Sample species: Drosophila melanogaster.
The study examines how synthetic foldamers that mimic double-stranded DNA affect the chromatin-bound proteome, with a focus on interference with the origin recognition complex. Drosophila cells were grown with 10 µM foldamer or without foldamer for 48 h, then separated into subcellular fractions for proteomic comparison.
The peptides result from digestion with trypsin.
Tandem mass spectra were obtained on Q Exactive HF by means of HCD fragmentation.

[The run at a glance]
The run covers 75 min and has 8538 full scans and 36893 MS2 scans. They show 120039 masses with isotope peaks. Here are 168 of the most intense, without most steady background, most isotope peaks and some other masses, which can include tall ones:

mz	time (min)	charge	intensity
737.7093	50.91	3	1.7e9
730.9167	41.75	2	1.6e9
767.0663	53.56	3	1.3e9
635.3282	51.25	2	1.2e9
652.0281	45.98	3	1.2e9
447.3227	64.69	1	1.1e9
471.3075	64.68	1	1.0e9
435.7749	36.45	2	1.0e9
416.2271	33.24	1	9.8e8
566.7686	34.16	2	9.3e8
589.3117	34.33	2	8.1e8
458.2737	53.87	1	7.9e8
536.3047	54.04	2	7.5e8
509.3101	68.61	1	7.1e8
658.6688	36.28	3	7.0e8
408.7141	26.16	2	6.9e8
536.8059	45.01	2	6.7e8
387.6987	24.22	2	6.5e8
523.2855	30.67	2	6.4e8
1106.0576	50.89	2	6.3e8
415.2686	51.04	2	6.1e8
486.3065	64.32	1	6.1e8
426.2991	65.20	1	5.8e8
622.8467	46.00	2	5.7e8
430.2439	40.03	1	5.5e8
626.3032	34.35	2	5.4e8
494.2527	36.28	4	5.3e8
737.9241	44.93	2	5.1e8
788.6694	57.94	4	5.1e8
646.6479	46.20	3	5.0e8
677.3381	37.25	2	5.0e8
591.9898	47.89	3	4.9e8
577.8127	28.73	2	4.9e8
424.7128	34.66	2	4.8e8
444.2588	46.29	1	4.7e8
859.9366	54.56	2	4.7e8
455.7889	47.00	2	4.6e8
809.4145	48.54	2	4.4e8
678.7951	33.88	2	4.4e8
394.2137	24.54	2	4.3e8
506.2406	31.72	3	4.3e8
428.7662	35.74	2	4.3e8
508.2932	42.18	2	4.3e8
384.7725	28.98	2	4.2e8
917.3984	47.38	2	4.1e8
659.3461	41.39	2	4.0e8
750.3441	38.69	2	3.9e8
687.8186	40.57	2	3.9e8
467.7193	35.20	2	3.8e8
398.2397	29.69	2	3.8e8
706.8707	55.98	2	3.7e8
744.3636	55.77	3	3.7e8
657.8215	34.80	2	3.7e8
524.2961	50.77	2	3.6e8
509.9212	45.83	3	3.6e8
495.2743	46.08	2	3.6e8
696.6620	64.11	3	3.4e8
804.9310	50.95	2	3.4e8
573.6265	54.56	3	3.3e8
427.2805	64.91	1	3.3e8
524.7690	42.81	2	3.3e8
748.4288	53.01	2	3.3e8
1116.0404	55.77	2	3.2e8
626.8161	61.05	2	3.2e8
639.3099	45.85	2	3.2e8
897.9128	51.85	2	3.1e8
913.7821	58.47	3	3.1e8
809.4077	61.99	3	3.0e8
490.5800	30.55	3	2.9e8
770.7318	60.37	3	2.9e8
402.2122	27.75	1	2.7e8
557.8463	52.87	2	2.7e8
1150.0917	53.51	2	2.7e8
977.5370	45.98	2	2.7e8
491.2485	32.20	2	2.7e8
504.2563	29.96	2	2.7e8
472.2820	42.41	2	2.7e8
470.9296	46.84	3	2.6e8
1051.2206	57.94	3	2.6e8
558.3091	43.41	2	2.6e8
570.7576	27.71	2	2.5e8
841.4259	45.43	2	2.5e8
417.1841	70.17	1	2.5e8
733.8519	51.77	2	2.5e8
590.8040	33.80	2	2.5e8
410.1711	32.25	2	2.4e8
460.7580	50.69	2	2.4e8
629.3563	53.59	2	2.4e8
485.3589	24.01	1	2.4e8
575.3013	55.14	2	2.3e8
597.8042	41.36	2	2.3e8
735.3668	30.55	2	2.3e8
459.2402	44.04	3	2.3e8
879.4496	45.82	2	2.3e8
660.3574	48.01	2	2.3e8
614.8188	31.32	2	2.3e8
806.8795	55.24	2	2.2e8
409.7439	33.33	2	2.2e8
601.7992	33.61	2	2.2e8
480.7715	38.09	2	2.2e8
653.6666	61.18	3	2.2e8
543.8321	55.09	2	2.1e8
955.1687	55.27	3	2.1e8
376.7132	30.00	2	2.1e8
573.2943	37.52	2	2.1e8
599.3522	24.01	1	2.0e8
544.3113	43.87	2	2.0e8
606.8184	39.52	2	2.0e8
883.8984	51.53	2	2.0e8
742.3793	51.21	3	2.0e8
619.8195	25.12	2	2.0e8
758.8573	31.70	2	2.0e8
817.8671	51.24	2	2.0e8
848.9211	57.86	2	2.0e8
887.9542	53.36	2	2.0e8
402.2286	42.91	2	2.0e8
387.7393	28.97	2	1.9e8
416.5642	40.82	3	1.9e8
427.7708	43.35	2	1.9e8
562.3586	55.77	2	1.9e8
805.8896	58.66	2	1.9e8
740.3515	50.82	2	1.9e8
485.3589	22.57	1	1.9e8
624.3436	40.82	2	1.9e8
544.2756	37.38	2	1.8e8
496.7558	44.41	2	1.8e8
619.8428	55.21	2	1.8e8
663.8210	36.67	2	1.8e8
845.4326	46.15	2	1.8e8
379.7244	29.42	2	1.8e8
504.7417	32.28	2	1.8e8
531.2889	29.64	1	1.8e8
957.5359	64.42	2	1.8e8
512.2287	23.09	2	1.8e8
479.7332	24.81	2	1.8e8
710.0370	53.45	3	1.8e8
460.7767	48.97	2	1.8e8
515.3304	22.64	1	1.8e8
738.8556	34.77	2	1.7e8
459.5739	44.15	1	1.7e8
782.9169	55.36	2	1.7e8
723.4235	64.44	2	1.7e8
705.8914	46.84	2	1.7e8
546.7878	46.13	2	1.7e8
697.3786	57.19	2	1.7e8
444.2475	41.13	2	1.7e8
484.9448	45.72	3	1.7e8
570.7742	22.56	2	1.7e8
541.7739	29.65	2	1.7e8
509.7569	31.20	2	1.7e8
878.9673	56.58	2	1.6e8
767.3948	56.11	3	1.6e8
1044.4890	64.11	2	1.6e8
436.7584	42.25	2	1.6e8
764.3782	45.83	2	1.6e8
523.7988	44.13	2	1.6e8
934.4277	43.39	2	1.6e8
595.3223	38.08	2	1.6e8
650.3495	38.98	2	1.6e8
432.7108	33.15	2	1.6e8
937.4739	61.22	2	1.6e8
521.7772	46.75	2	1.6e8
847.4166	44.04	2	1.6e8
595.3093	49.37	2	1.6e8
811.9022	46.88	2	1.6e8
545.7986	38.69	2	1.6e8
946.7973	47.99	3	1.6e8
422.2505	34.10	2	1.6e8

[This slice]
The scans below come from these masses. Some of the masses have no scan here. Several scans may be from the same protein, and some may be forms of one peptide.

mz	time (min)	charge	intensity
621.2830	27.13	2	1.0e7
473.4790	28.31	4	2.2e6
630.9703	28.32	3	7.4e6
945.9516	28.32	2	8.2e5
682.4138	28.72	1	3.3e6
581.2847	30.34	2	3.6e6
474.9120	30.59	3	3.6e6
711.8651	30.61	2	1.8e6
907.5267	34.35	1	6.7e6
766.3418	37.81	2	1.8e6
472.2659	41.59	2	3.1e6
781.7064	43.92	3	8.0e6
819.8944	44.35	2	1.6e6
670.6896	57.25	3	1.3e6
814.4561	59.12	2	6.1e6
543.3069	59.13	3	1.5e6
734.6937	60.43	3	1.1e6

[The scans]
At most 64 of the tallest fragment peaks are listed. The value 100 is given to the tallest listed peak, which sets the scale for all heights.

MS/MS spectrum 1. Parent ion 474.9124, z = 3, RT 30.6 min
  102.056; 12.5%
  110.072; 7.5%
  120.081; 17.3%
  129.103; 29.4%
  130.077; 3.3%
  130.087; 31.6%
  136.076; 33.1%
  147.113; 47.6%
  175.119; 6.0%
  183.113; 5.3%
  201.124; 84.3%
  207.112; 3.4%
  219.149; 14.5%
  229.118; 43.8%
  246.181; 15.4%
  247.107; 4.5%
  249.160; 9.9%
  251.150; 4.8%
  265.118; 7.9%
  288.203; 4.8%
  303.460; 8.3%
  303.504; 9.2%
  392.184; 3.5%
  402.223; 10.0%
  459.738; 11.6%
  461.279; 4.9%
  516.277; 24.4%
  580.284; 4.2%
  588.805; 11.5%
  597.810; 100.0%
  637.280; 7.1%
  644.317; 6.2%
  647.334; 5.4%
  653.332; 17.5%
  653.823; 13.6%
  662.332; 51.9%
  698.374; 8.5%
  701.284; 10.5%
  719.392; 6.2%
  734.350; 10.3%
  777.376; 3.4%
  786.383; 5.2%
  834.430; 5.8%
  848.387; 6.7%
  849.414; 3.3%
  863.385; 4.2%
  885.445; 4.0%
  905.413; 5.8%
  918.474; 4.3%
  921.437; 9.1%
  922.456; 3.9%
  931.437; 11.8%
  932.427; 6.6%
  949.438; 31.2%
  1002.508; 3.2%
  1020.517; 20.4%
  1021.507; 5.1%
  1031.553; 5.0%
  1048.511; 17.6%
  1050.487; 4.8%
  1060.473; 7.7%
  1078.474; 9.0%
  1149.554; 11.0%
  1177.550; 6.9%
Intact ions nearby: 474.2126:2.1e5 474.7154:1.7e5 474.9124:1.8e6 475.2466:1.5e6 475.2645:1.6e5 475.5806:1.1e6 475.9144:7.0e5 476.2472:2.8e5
Assignment: VEYLDRGEGGTVK - 0.99
Protein: Ubiquitin thioesterase otubain-like (CG4968, Q9VL00)
Fragment ions: 597.810 [y11^2+], 201.124 [a2], 662.332 [y12^2+], 147.113 [y1], 229.118 [b2], 136.076 [immonium Y], 130.087 [y1-NH3], 129.103 [y1-H2O], 516.277 [y10^2+], 653.332 [y12-H2O^2+], 246.181 [y2], 653.823 [y12-NH3^2+], 102.056 [immonium E], 459.738 [y9^2+], 588.805 [y11-H2O^2+], 1149.554 [a11], 402.223 [y8^2+], 1177.550 [b11], 647.334 [y7], 1031.553 [y10], 918.474 [y9], 392.184 [b3]

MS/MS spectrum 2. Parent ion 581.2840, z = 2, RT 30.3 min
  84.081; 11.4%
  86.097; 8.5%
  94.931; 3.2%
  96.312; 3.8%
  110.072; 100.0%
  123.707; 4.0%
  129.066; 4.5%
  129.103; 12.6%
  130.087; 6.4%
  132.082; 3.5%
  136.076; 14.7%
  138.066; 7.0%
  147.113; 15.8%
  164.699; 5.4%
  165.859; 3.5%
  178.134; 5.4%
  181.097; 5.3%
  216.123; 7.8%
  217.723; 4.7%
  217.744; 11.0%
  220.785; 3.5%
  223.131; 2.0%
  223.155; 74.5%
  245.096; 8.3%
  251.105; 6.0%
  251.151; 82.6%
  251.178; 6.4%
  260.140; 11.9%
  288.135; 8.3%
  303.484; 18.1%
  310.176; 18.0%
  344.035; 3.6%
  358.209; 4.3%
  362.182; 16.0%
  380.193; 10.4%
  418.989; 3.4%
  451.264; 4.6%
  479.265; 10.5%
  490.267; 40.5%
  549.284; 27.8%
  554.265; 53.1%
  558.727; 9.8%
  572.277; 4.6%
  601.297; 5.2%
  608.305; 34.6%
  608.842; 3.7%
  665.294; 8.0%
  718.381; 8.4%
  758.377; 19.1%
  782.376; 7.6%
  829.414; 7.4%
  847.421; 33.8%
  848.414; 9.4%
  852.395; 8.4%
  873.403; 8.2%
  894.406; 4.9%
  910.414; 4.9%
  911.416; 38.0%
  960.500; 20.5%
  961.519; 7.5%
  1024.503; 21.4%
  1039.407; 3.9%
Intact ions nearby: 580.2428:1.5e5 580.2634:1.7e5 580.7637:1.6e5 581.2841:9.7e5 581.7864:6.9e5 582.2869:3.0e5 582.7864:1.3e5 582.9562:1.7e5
Assignment: HLEVEPM(+15.99)YK - 0.99
Protein: Ubiquitin thioesterase otubain-like (CG4968, Q9VL00)
Fragment ions: 110.072 [immonium H], 251.151 [b2], 223.155 [a2], 554.265 [y4], 490.267 [y4-CH4SO], 911.416 [y7], 608.305 [b5], 847.421 [y7-CH4SO], 549.284 [parent-CH4SO^2+], 1024.503 [y8], 960.500 [y8-CH4SO], 310.176 [y2], 362.182 [b3-H2O], 147.113 [y1], 136.076 [immonium Y], 129.103 [y1-H2O], 84.081 [immonium K-NH3], 479.265 [b4], 380.193 [b3], 86.097 [immonium L/I], 718.381 [y6-CH4SO], 852.395 [b7], 245.096 [int. PM(+15.99)], 665.294 [y5-H2O], 782.376 [y6], 130.087 [y1-NH3], 451.264 [a4], 572.277 [parent-H2O^2+]

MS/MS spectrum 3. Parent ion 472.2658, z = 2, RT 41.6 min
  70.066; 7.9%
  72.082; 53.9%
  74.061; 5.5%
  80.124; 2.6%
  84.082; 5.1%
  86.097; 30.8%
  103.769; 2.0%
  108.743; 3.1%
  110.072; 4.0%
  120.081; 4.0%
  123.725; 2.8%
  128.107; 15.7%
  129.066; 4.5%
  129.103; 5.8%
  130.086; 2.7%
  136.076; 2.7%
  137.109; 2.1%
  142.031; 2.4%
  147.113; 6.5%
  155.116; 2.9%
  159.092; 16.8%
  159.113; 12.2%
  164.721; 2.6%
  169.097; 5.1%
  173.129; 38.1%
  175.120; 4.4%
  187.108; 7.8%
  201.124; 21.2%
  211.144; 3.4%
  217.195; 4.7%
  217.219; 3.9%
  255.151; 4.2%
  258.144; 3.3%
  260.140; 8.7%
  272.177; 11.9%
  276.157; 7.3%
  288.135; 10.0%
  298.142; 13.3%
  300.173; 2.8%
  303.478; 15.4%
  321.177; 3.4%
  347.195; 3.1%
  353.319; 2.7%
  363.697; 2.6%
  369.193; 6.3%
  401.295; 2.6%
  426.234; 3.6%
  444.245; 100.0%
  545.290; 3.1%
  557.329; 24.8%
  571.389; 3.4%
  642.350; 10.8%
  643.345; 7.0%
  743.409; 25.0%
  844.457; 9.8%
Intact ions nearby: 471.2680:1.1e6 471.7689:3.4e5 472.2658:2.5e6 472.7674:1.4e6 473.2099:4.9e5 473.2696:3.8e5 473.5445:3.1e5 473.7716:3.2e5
Assignment: VTWLPAEK - 0.99
Protein: AP complex subunit beta (AP-1-2beta, Q24253)
Fragment ions: 444.245 [y4], 72.082 [immonium V], 173.129 [a2], 86.097 [immonium L/I], 743.409 [y6], 557.329 [y5], 201.124 [b2], 159.092 [immonium W], 298.142 [int. PAE], 272.177 [int. WL-CO], 288.135 [int. TW], 844.457 [y7], 260.140 [int. TW-CO], 70.066 [immonium P], 276.157 [y2], 147.113 [y1], 369.193 [b3-H2O], 129.103 [y1-H2O], 74.061 [immonium T], 169.097 [int. PA], 84.082 [immonium K-NH3], 426.234 [y4-H2O], 211.144 [int. LP], 258.144 [y2-H2O], 347.195 [y3], 300.173 [int. WL], 130.086 [y1-NH3], 363.697 [y6-NH3^2+]

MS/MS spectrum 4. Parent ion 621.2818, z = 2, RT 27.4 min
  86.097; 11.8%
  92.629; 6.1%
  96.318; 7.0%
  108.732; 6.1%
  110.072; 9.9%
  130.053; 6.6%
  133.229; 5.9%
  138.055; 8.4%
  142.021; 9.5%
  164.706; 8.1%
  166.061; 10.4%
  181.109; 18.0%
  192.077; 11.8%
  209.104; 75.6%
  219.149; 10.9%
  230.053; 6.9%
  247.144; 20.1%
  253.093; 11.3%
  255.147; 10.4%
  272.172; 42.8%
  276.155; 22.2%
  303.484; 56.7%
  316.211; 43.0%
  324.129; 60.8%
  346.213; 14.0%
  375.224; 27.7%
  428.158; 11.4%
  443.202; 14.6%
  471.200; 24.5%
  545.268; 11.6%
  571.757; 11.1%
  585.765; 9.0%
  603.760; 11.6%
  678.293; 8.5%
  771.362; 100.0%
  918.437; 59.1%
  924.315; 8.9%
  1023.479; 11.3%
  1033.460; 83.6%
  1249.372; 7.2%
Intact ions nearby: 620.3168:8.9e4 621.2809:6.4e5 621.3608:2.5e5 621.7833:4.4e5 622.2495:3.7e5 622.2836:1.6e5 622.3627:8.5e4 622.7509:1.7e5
Assignment: AHDFPEGSEPR - 0.99
Protein: Ubiquitin thioesterase otubain-like (CG4968, Q9VL00)
Fragment ions: 771.362 [y7], 1033.460 [y9], 209.104 [b2], 324.129 [b3], 918.437 [y8], 272.172 [y2], 471.200 [b4], 181.109 [a2], 443.202 [a4], 545.268 [y5], 253.093 [int. HD], 255.147 [y2-NH3], 110.072 [immonium H], 585.765 [y10^2+]

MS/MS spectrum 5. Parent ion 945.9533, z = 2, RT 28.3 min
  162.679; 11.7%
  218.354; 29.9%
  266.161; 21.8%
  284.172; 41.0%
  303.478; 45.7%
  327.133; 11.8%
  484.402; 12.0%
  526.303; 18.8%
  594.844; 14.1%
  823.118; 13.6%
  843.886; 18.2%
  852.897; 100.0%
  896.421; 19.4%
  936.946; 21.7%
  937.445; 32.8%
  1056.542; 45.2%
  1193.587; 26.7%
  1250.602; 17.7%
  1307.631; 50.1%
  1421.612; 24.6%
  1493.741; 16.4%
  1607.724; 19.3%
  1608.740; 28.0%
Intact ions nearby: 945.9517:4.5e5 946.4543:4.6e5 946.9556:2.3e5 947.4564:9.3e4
Assignment: VSPDNAGGHSTVQDELHK - 0.90
Protein: Ubiquitin thioesterase otubain-like (CG4968, Q9VL00)
Fragment ions: 852.897 [y16^2+], 1307.631 [y12], 1056.542 [y9], 284.172 [y2], 937.445 [parent-NH3^2+], 1608.740 [b16 isotope], 1193.587 [y10], 266.161 [y2-H2O], 936.946 [parent-H2O^2+], 896.421 [y17^2+], 1607.724 [b16], 526.303 [y4], 843.886 [y16-H2O^2+], 1250.602 [y11]

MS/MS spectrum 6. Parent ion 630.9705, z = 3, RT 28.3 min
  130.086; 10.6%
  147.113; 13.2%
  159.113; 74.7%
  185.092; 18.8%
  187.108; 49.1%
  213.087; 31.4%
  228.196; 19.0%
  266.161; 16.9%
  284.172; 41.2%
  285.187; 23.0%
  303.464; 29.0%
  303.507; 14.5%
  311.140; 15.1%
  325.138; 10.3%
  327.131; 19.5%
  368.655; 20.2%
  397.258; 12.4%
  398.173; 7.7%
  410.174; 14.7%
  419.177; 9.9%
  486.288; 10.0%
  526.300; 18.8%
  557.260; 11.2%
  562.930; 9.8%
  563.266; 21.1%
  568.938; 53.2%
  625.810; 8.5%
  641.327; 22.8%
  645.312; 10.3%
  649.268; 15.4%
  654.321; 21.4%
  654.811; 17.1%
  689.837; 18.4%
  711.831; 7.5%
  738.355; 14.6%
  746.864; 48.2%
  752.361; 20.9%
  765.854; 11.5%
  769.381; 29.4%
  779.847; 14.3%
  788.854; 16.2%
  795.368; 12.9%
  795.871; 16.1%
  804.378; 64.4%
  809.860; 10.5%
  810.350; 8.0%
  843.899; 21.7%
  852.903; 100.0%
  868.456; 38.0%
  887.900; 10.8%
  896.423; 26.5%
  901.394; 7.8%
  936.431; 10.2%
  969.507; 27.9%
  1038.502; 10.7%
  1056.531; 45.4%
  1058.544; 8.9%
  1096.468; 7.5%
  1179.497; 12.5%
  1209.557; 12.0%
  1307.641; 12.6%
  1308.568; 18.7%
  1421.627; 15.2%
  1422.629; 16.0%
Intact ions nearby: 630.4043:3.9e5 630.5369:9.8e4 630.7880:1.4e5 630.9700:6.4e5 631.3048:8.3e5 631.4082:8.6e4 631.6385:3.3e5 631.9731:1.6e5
The same neutral mass as scan 5, in a different charge state and at about the same time. Shared peaks include that scan's y2, y4, y9, y12, y16^2+ and y17^2+.
Assignment: VSPDNAGGHSTVQDELHK - 0.99
Protein: Ubiquitin thioesterase otubain-like (CG4968, Q9VL00)
Fragment ions: 852.903 [y16^2+], 159.113 [a2], 804.378 [b16^2+], 568.938 [y16^3+], 187.108 [b2], 746.864 [y14^2+], 1056.531 [y9], 284.172 [y2], 868.456 [y7], 213.087 [int. PD], 769.381 [y6], 969.507 [y8], 896.423 [y17^2+], 641.327 [y5], 843.899 [y16-H2O^2+], 654.321 [y12^2+], 752.361 [y6-NH3], 327.131 [int. PDN], 185.092 [int. SP], 526.300 [y4], 689.837 [y13^2+], 266.161 [y2-H2O], 795.871 [b16-H2O^2+ isotope], 738.355 [y14-NH3^2+], 147.113 [y1], 795.368 [b16-H2O^2+], 1307.641 [y12], 397.258 [y3], 887.900 [y17-NH3^2+], 130.086 [y1-NH3], 645.312 [y12-H2O^2+], 625.810 [y11^2+]

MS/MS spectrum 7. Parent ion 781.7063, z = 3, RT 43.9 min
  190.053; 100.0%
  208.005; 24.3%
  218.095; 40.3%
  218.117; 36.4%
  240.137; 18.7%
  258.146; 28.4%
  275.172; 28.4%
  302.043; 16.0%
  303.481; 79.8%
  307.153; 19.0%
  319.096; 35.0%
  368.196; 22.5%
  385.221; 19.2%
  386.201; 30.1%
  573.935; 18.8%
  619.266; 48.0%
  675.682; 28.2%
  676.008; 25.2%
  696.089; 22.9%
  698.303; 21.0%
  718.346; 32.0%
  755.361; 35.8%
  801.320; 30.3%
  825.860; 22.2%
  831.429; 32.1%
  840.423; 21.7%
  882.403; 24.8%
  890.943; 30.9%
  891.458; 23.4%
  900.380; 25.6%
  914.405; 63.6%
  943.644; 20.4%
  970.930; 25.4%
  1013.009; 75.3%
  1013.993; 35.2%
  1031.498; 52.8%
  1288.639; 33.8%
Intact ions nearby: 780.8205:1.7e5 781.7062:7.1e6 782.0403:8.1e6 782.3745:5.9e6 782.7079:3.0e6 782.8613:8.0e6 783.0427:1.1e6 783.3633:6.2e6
Assignment: (+42.01)-M(+15.99)EPFTHNDGNRDELIIQQK - 0.90
Protein: Ubiquitin thioesterase otubain-like (CG4968, Q9VL00)
Fragment ions: 190.053 [b1], 1013.009 [y17^2+], 914.405 [b15^2+], 319.096 [b2], 831.429 [y14-H2O^2+], 890.943 [y15^2+], 801.320 [b6], 386.201 [y3-NH3], 275.172 [y2], 258.146 [y2-NH3], 970.930 [b16^2+], 840.423 [y14^2+], 385.221 [y3-H2O]

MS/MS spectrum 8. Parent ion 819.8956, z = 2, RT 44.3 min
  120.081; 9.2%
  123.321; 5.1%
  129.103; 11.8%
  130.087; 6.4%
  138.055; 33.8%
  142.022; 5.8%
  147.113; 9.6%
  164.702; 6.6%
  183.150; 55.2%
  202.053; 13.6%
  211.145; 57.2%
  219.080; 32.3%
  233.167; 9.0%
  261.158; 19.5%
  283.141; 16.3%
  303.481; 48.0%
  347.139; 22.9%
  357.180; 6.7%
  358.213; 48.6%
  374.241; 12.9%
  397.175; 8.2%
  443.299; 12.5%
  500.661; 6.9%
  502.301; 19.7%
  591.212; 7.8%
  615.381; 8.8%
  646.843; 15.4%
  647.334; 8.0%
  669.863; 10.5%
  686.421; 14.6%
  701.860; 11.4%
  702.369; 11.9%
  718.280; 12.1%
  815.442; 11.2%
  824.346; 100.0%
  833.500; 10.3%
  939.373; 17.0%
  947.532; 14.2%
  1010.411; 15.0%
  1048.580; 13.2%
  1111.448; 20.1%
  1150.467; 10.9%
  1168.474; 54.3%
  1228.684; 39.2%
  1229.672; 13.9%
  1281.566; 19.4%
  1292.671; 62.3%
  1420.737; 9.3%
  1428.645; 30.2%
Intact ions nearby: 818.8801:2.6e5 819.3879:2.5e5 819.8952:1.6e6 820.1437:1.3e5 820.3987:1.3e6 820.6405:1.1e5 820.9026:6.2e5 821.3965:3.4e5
Assignment: AM(+15.99)QPM(+15.99)TNFAIQLNK - 0.90
Protein: AP complex subunit beta (AP-1-2beta, Q24253)
Fragment ions: 1292.671 [y11], 219.080 [b2], 347.139 [b3], 502.301 [y4], 261.158 [y2], 283.141 [b3-CH4SO], 646.843 [y11^2+], 686.421 [y6], 947.532 [y8], 1048.580 [y9], 374.241 [y3], 129.103 [y1-H2O], 701.860 [y12-H2O^2+], 833.500 [y7], 147.113 [y1], 1420.737 [y12], 120.081 [immonium F], 615.381 [y5], 130.087 [y1-NH3]

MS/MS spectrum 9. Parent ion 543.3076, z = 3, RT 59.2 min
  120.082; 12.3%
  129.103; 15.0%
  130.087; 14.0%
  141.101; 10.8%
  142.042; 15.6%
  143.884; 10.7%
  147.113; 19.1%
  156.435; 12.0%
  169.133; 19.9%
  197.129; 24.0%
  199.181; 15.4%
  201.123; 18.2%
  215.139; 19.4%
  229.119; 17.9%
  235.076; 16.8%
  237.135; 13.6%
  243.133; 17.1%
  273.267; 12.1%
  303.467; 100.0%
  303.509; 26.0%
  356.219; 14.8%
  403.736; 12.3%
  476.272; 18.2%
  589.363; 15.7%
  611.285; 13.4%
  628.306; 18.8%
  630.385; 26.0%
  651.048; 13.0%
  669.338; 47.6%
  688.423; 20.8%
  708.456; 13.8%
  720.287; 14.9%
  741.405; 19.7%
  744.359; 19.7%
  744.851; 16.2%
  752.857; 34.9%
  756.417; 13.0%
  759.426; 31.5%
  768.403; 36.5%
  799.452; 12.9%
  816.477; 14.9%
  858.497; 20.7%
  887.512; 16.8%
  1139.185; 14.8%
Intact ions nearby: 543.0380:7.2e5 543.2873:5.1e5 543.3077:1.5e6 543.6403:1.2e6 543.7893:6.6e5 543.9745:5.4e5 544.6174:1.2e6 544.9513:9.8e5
Assignment: LANQSNIAQVLSELK - 0.99
Protein: AP complex subunit beta (AP-1-2beta, Q24253)
Fragment ions: 688.423 [y6], 147.113 [y1], 628.306 [b6], 476.272 [y4], 887.512 [y8], 589.363 [y5], 129.103 [y1-H2O], 816.477 [y7], 130.087 [y1-NH3], 611.285 [b6-NH3], 799.452 [y7-NH3]

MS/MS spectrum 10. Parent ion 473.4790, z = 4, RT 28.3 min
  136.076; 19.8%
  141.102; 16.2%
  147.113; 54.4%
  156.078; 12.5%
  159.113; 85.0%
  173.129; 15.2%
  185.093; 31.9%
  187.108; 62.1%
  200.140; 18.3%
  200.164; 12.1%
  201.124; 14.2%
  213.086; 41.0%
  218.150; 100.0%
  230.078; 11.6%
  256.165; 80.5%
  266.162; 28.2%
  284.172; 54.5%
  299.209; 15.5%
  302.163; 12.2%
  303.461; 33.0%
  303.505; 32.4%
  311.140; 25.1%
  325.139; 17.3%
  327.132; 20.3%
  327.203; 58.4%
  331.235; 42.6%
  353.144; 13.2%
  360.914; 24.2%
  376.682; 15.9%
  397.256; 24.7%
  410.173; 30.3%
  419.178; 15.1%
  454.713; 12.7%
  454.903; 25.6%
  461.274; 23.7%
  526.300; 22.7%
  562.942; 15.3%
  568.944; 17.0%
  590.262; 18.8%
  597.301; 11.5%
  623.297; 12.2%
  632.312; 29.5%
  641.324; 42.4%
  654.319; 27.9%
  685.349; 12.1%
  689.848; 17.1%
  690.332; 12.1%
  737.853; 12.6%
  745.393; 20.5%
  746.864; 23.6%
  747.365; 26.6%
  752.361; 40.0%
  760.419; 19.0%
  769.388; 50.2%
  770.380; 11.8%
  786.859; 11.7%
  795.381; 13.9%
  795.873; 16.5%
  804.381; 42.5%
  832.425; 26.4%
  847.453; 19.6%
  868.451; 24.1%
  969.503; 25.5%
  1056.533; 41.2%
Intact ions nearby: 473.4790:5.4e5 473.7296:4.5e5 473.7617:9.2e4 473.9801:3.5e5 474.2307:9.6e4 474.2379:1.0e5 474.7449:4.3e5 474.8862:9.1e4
Same neutral mass as scan 6, at another charge and at about the same time. Shared peaks include scan 6's y6, y7, y8, y9, y12^2+, y13^2+, y14^2+ and y16^3+.
Assignment: VSPDNAGGHSTVQDELHK - 0.99
Protein: Ubiquitin thioesterase otubain-like (CG4968, Q9VL00)
Fragment ions: 159.113 [a2], 256.165 [a3], 187.108 [b2], 284.172 [y2], 147.113 [y1], 769.388 [y6], 804.381 [b16^2+], 641.324 [y5], 1056.533 [y9], 213.086 [int. PD], 752.361 [y6-NH3], 185.093 [int. SP], 266.162 [y2-H2O], 654.319 [y12^2+], 747.365 [y14^2+ isotope], 969.503 [y8], 397.256 [y3], 868.451 [y7], 746.864 [y14^2+], 526.300 [y4], 327.132 [int. PDN], 689.848 [y13^2+], 568.944 [y16^3+], 795.873 [y15-NH3^2+], 376.682 [y6-NH3^2+], 173.129 [int. TV-CO], 201.124 [int. TV], 795.381 [y15-H2O^2+], 737.853 [y14-H2O^2+], 230.078 [int. DN], 597.301 [y10^2+]

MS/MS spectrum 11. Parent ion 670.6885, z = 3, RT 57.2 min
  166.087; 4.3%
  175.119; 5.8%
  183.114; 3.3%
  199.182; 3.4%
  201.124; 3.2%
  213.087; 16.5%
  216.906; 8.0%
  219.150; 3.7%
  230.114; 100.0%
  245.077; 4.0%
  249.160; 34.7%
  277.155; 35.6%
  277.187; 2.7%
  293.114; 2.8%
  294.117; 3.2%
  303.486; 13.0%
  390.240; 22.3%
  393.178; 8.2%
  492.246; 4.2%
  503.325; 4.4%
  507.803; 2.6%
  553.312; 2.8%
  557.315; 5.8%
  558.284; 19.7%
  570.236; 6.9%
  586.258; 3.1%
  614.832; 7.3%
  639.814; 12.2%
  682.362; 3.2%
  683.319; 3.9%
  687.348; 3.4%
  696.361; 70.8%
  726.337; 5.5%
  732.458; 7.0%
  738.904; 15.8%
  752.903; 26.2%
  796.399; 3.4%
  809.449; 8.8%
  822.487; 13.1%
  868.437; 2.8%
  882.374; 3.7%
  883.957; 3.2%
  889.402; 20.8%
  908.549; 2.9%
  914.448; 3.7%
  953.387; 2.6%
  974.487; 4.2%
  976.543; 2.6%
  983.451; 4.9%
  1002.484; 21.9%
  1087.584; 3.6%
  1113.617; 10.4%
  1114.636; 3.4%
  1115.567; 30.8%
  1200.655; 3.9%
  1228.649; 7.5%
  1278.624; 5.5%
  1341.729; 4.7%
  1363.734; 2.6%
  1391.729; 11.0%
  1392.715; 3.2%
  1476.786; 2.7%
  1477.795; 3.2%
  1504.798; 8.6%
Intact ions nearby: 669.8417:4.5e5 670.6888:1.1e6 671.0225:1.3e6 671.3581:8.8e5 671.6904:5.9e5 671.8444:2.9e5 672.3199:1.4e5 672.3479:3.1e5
Assignment: IYLIYRPGHYDILYPN - 0.98
Protein: Ubiquitin thioesterase otubain-like (CG4968, Q9VL00)
Fragment ions: 230.114 [y2], 696.361 [b11^2+], 277.155 [b2], 249.160 [a2], 752.903 [b12^2+], 390.240 [b3], 213.087 [y2-NH3], 822.487 [b6], 1113.617 [b9], 809.449 [b13^2+], 1504.798 [b12], 393.178 [y3], 570.236 [int. PGHYD], 557.315 [b9^2+], 503.325 [b4], 683.319 [int. PGHYDI], 687.348 [b11-H2O^2+]

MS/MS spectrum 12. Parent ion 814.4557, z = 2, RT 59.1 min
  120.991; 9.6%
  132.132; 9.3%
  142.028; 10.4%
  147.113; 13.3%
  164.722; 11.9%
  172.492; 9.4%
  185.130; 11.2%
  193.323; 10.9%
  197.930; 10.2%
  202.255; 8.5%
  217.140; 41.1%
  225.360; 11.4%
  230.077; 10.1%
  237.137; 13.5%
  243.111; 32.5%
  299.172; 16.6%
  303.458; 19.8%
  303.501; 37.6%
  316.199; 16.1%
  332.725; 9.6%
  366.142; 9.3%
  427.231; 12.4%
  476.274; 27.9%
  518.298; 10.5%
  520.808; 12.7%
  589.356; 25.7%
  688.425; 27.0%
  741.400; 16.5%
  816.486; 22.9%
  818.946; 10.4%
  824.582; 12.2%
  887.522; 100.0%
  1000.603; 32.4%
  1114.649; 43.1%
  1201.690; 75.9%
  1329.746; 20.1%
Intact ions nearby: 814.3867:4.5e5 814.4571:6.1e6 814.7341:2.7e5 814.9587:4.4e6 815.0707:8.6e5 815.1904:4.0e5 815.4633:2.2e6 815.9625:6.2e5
The same neutral mass as scan 9, at another charge and at about the same time. Shared peaks include that scan's y1, y4, y5, y6, y7 and y8.
Assignment: LANQSNIAQVLSELK - 0.99
Protein: AP complex subunit beta (AP-1-2beta, Q24253)
Fragment ions: 887.522 [y8], 1201.690 [y11], 1114.649 [y10], 243.111 [int. NQ], 1000.603 [y9], 476.274 [y4], 688.425 [y6], 589.356 [y5], 816.486 [y7], 1329.746 [y12], 299.172 [b3], 741.400 [b7], 147.113 [y1], 427.231 [b4], 185.130 [b2]

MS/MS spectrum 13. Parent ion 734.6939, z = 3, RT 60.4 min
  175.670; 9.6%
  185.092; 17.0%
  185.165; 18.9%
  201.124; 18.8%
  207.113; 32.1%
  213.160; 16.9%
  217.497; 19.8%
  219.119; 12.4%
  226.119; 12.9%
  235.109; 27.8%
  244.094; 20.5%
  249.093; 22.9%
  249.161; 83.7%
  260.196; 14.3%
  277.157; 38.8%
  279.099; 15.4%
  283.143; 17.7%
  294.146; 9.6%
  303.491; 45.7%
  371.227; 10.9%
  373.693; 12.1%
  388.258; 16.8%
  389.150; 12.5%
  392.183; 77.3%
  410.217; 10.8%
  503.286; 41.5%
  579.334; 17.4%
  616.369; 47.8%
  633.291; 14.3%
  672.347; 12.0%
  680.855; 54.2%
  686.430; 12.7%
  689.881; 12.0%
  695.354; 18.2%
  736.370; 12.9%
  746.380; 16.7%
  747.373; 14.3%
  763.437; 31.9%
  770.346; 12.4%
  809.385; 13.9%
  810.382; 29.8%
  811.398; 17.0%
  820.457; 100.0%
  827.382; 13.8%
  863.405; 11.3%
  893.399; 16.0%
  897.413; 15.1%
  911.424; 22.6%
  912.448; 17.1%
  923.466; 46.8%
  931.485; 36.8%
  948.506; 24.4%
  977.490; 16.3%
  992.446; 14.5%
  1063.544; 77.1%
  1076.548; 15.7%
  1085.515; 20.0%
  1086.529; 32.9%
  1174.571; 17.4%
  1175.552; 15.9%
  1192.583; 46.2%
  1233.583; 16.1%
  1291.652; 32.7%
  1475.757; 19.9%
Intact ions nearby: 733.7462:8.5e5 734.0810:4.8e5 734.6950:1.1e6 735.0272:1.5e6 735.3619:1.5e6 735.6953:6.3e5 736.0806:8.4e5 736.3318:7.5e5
Assignment: LYDISATM(+15.99)VEDQGFLDQLK - 0.99
Protein: AP complex subunit beta (AP-1-2beta, Q24253)
Fragment ions: 820.457 [y7], 249.161 [a2], 392.183 [b3], 1063.544 [y9], 616.369 [y5], 1192.583 [y10], 503.286 [y4], 277.157 [b2], 931.485 [y8-NH3], 1291.652 [y11], 763.437 [y6], 948.506 [y8], 249.093 [int. TM(+15.99)], 911.424 [b8], 244.094 [int. DQ], 201.124 [int. IS], 1174.571 [y10-H2O], 388.258 [y3], 746.380 [b7-H2O], 893.399 [b8-H2O], 1175.552 [y10-NH3], 279.099 [int. YD], 260.196 [y2], 371.227 [y3-NH3]

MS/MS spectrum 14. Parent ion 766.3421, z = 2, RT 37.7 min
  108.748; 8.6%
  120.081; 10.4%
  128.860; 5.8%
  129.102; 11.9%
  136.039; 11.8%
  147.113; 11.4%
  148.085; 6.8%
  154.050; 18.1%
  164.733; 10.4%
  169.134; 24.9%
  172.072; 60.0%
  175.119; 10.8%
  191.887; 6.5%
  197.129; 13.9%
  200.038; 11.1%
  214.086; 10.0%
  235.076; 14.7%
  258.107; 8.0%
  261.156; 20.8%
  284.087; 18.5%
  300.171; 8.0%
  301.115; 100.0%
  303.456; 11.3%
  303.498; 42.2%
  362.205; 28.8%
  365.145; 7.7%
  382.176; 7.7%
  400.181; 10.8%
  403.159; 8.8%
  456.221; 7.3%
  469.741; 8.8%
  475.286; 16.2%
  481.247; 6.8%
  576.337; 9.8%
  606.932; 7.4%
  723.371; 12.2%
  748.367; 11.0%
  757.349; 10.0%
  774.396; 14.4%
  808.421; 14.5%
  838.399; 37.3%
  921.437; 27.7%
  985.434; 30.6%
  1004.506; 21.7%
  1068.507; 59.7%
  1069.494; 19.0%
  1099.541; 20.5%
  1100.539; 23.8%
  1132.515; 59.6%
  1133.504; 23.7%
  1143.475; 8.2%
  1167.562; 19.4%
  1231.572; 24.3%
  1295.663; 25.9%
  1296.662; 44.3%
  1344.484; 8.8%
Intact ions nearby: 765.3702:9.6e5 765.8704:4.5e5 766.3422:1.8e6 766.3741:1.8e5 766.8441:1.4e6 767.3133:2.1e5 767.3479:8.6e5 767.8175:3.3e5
Assignment: NGEVFM(+15.99)DM(+15.99)TLTNK - 0.99
Protein: AP complex subunit beta (AP-1-2beta, Q24253)
Fragment ions: 301.115 [b3], 172.072 [b2], 1068.507 [y9-CH4SO], 838.399 [y7], 985.434 [y8], 362.205 [y3], 921.437 [y8-CH4SO], 1231.572 [y10], 261.156 [y2], 284.087 [b3-NH3], 475.286 [y4], 774.396 [y7-CH4SO], 723.371 [y6], 129.102 [y1-H2O], 147.113 [y1], 400.181 [b4], 120.081 [immonium F], 576.337 [y5], 382.176 [b4-H2O]

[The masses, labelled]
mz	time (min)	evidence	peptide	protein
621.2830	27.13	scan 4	AHDFPEGSEPR	CG4968
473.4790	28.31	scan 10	VSPDNAGGHSTVQDELHK	CG4968
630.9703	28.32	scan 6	VSPDNAGGHSTVQDELHK	CG4968
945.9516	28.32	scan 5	VSPDNAGGHSTVQDELHK	CG4968
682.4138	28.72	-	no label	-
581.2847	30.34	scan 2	HLEVEPM(+15.99)YK	CG4968
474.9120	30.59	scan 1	VEYLDRGEGGTVK	CG4968
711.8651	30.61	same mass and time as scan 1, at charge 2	VEYLDRGEGGTVK	CG4968
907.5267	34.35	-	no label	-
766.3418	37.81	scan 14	NGEVFM(+15.99)DM(+15.99)TLTNK	AP-1-2beta
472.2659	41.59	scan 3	VTWLPAEK	AP-1-2beta
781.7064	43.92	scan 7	(+42.01)-M(+15.99)EPFTHNDGNRDELIIQQK	CG4968
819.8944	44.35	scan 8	AM(+15.99)QPM(+15.99)TNFAIQLNK	AP-1-2beta
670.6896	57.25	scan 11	IYLIYRPGHYDILYPN	CG4968
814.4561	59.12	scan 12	LANQSNIAQVLSELK	AP-1-2beta
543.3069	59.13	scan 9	LANQSNIAQVLSELK	AP-1-2beta
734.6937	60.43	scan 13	LYDISATM(+15.99)VEDQGFLDQLK	AP-1-2beta

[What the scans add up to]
- Scans 1, 2, 4, 5, 6, 7, 10 and 11: 6 peptides of Ubiquitin thioesterase otubain-like (CG4968, Q9VL00). These scans cover residues 1-19, 133-150, 195-203 and 223-262 of its 262 residues.
- Scans 3, 8, 9, 12, 13 and 14: 5 peptides of AP complex subunit beta (AP-1-2beta, Q24253). These scans cover residues 148-166, 346-360, 696-703 and 717-743 of its 921 residues.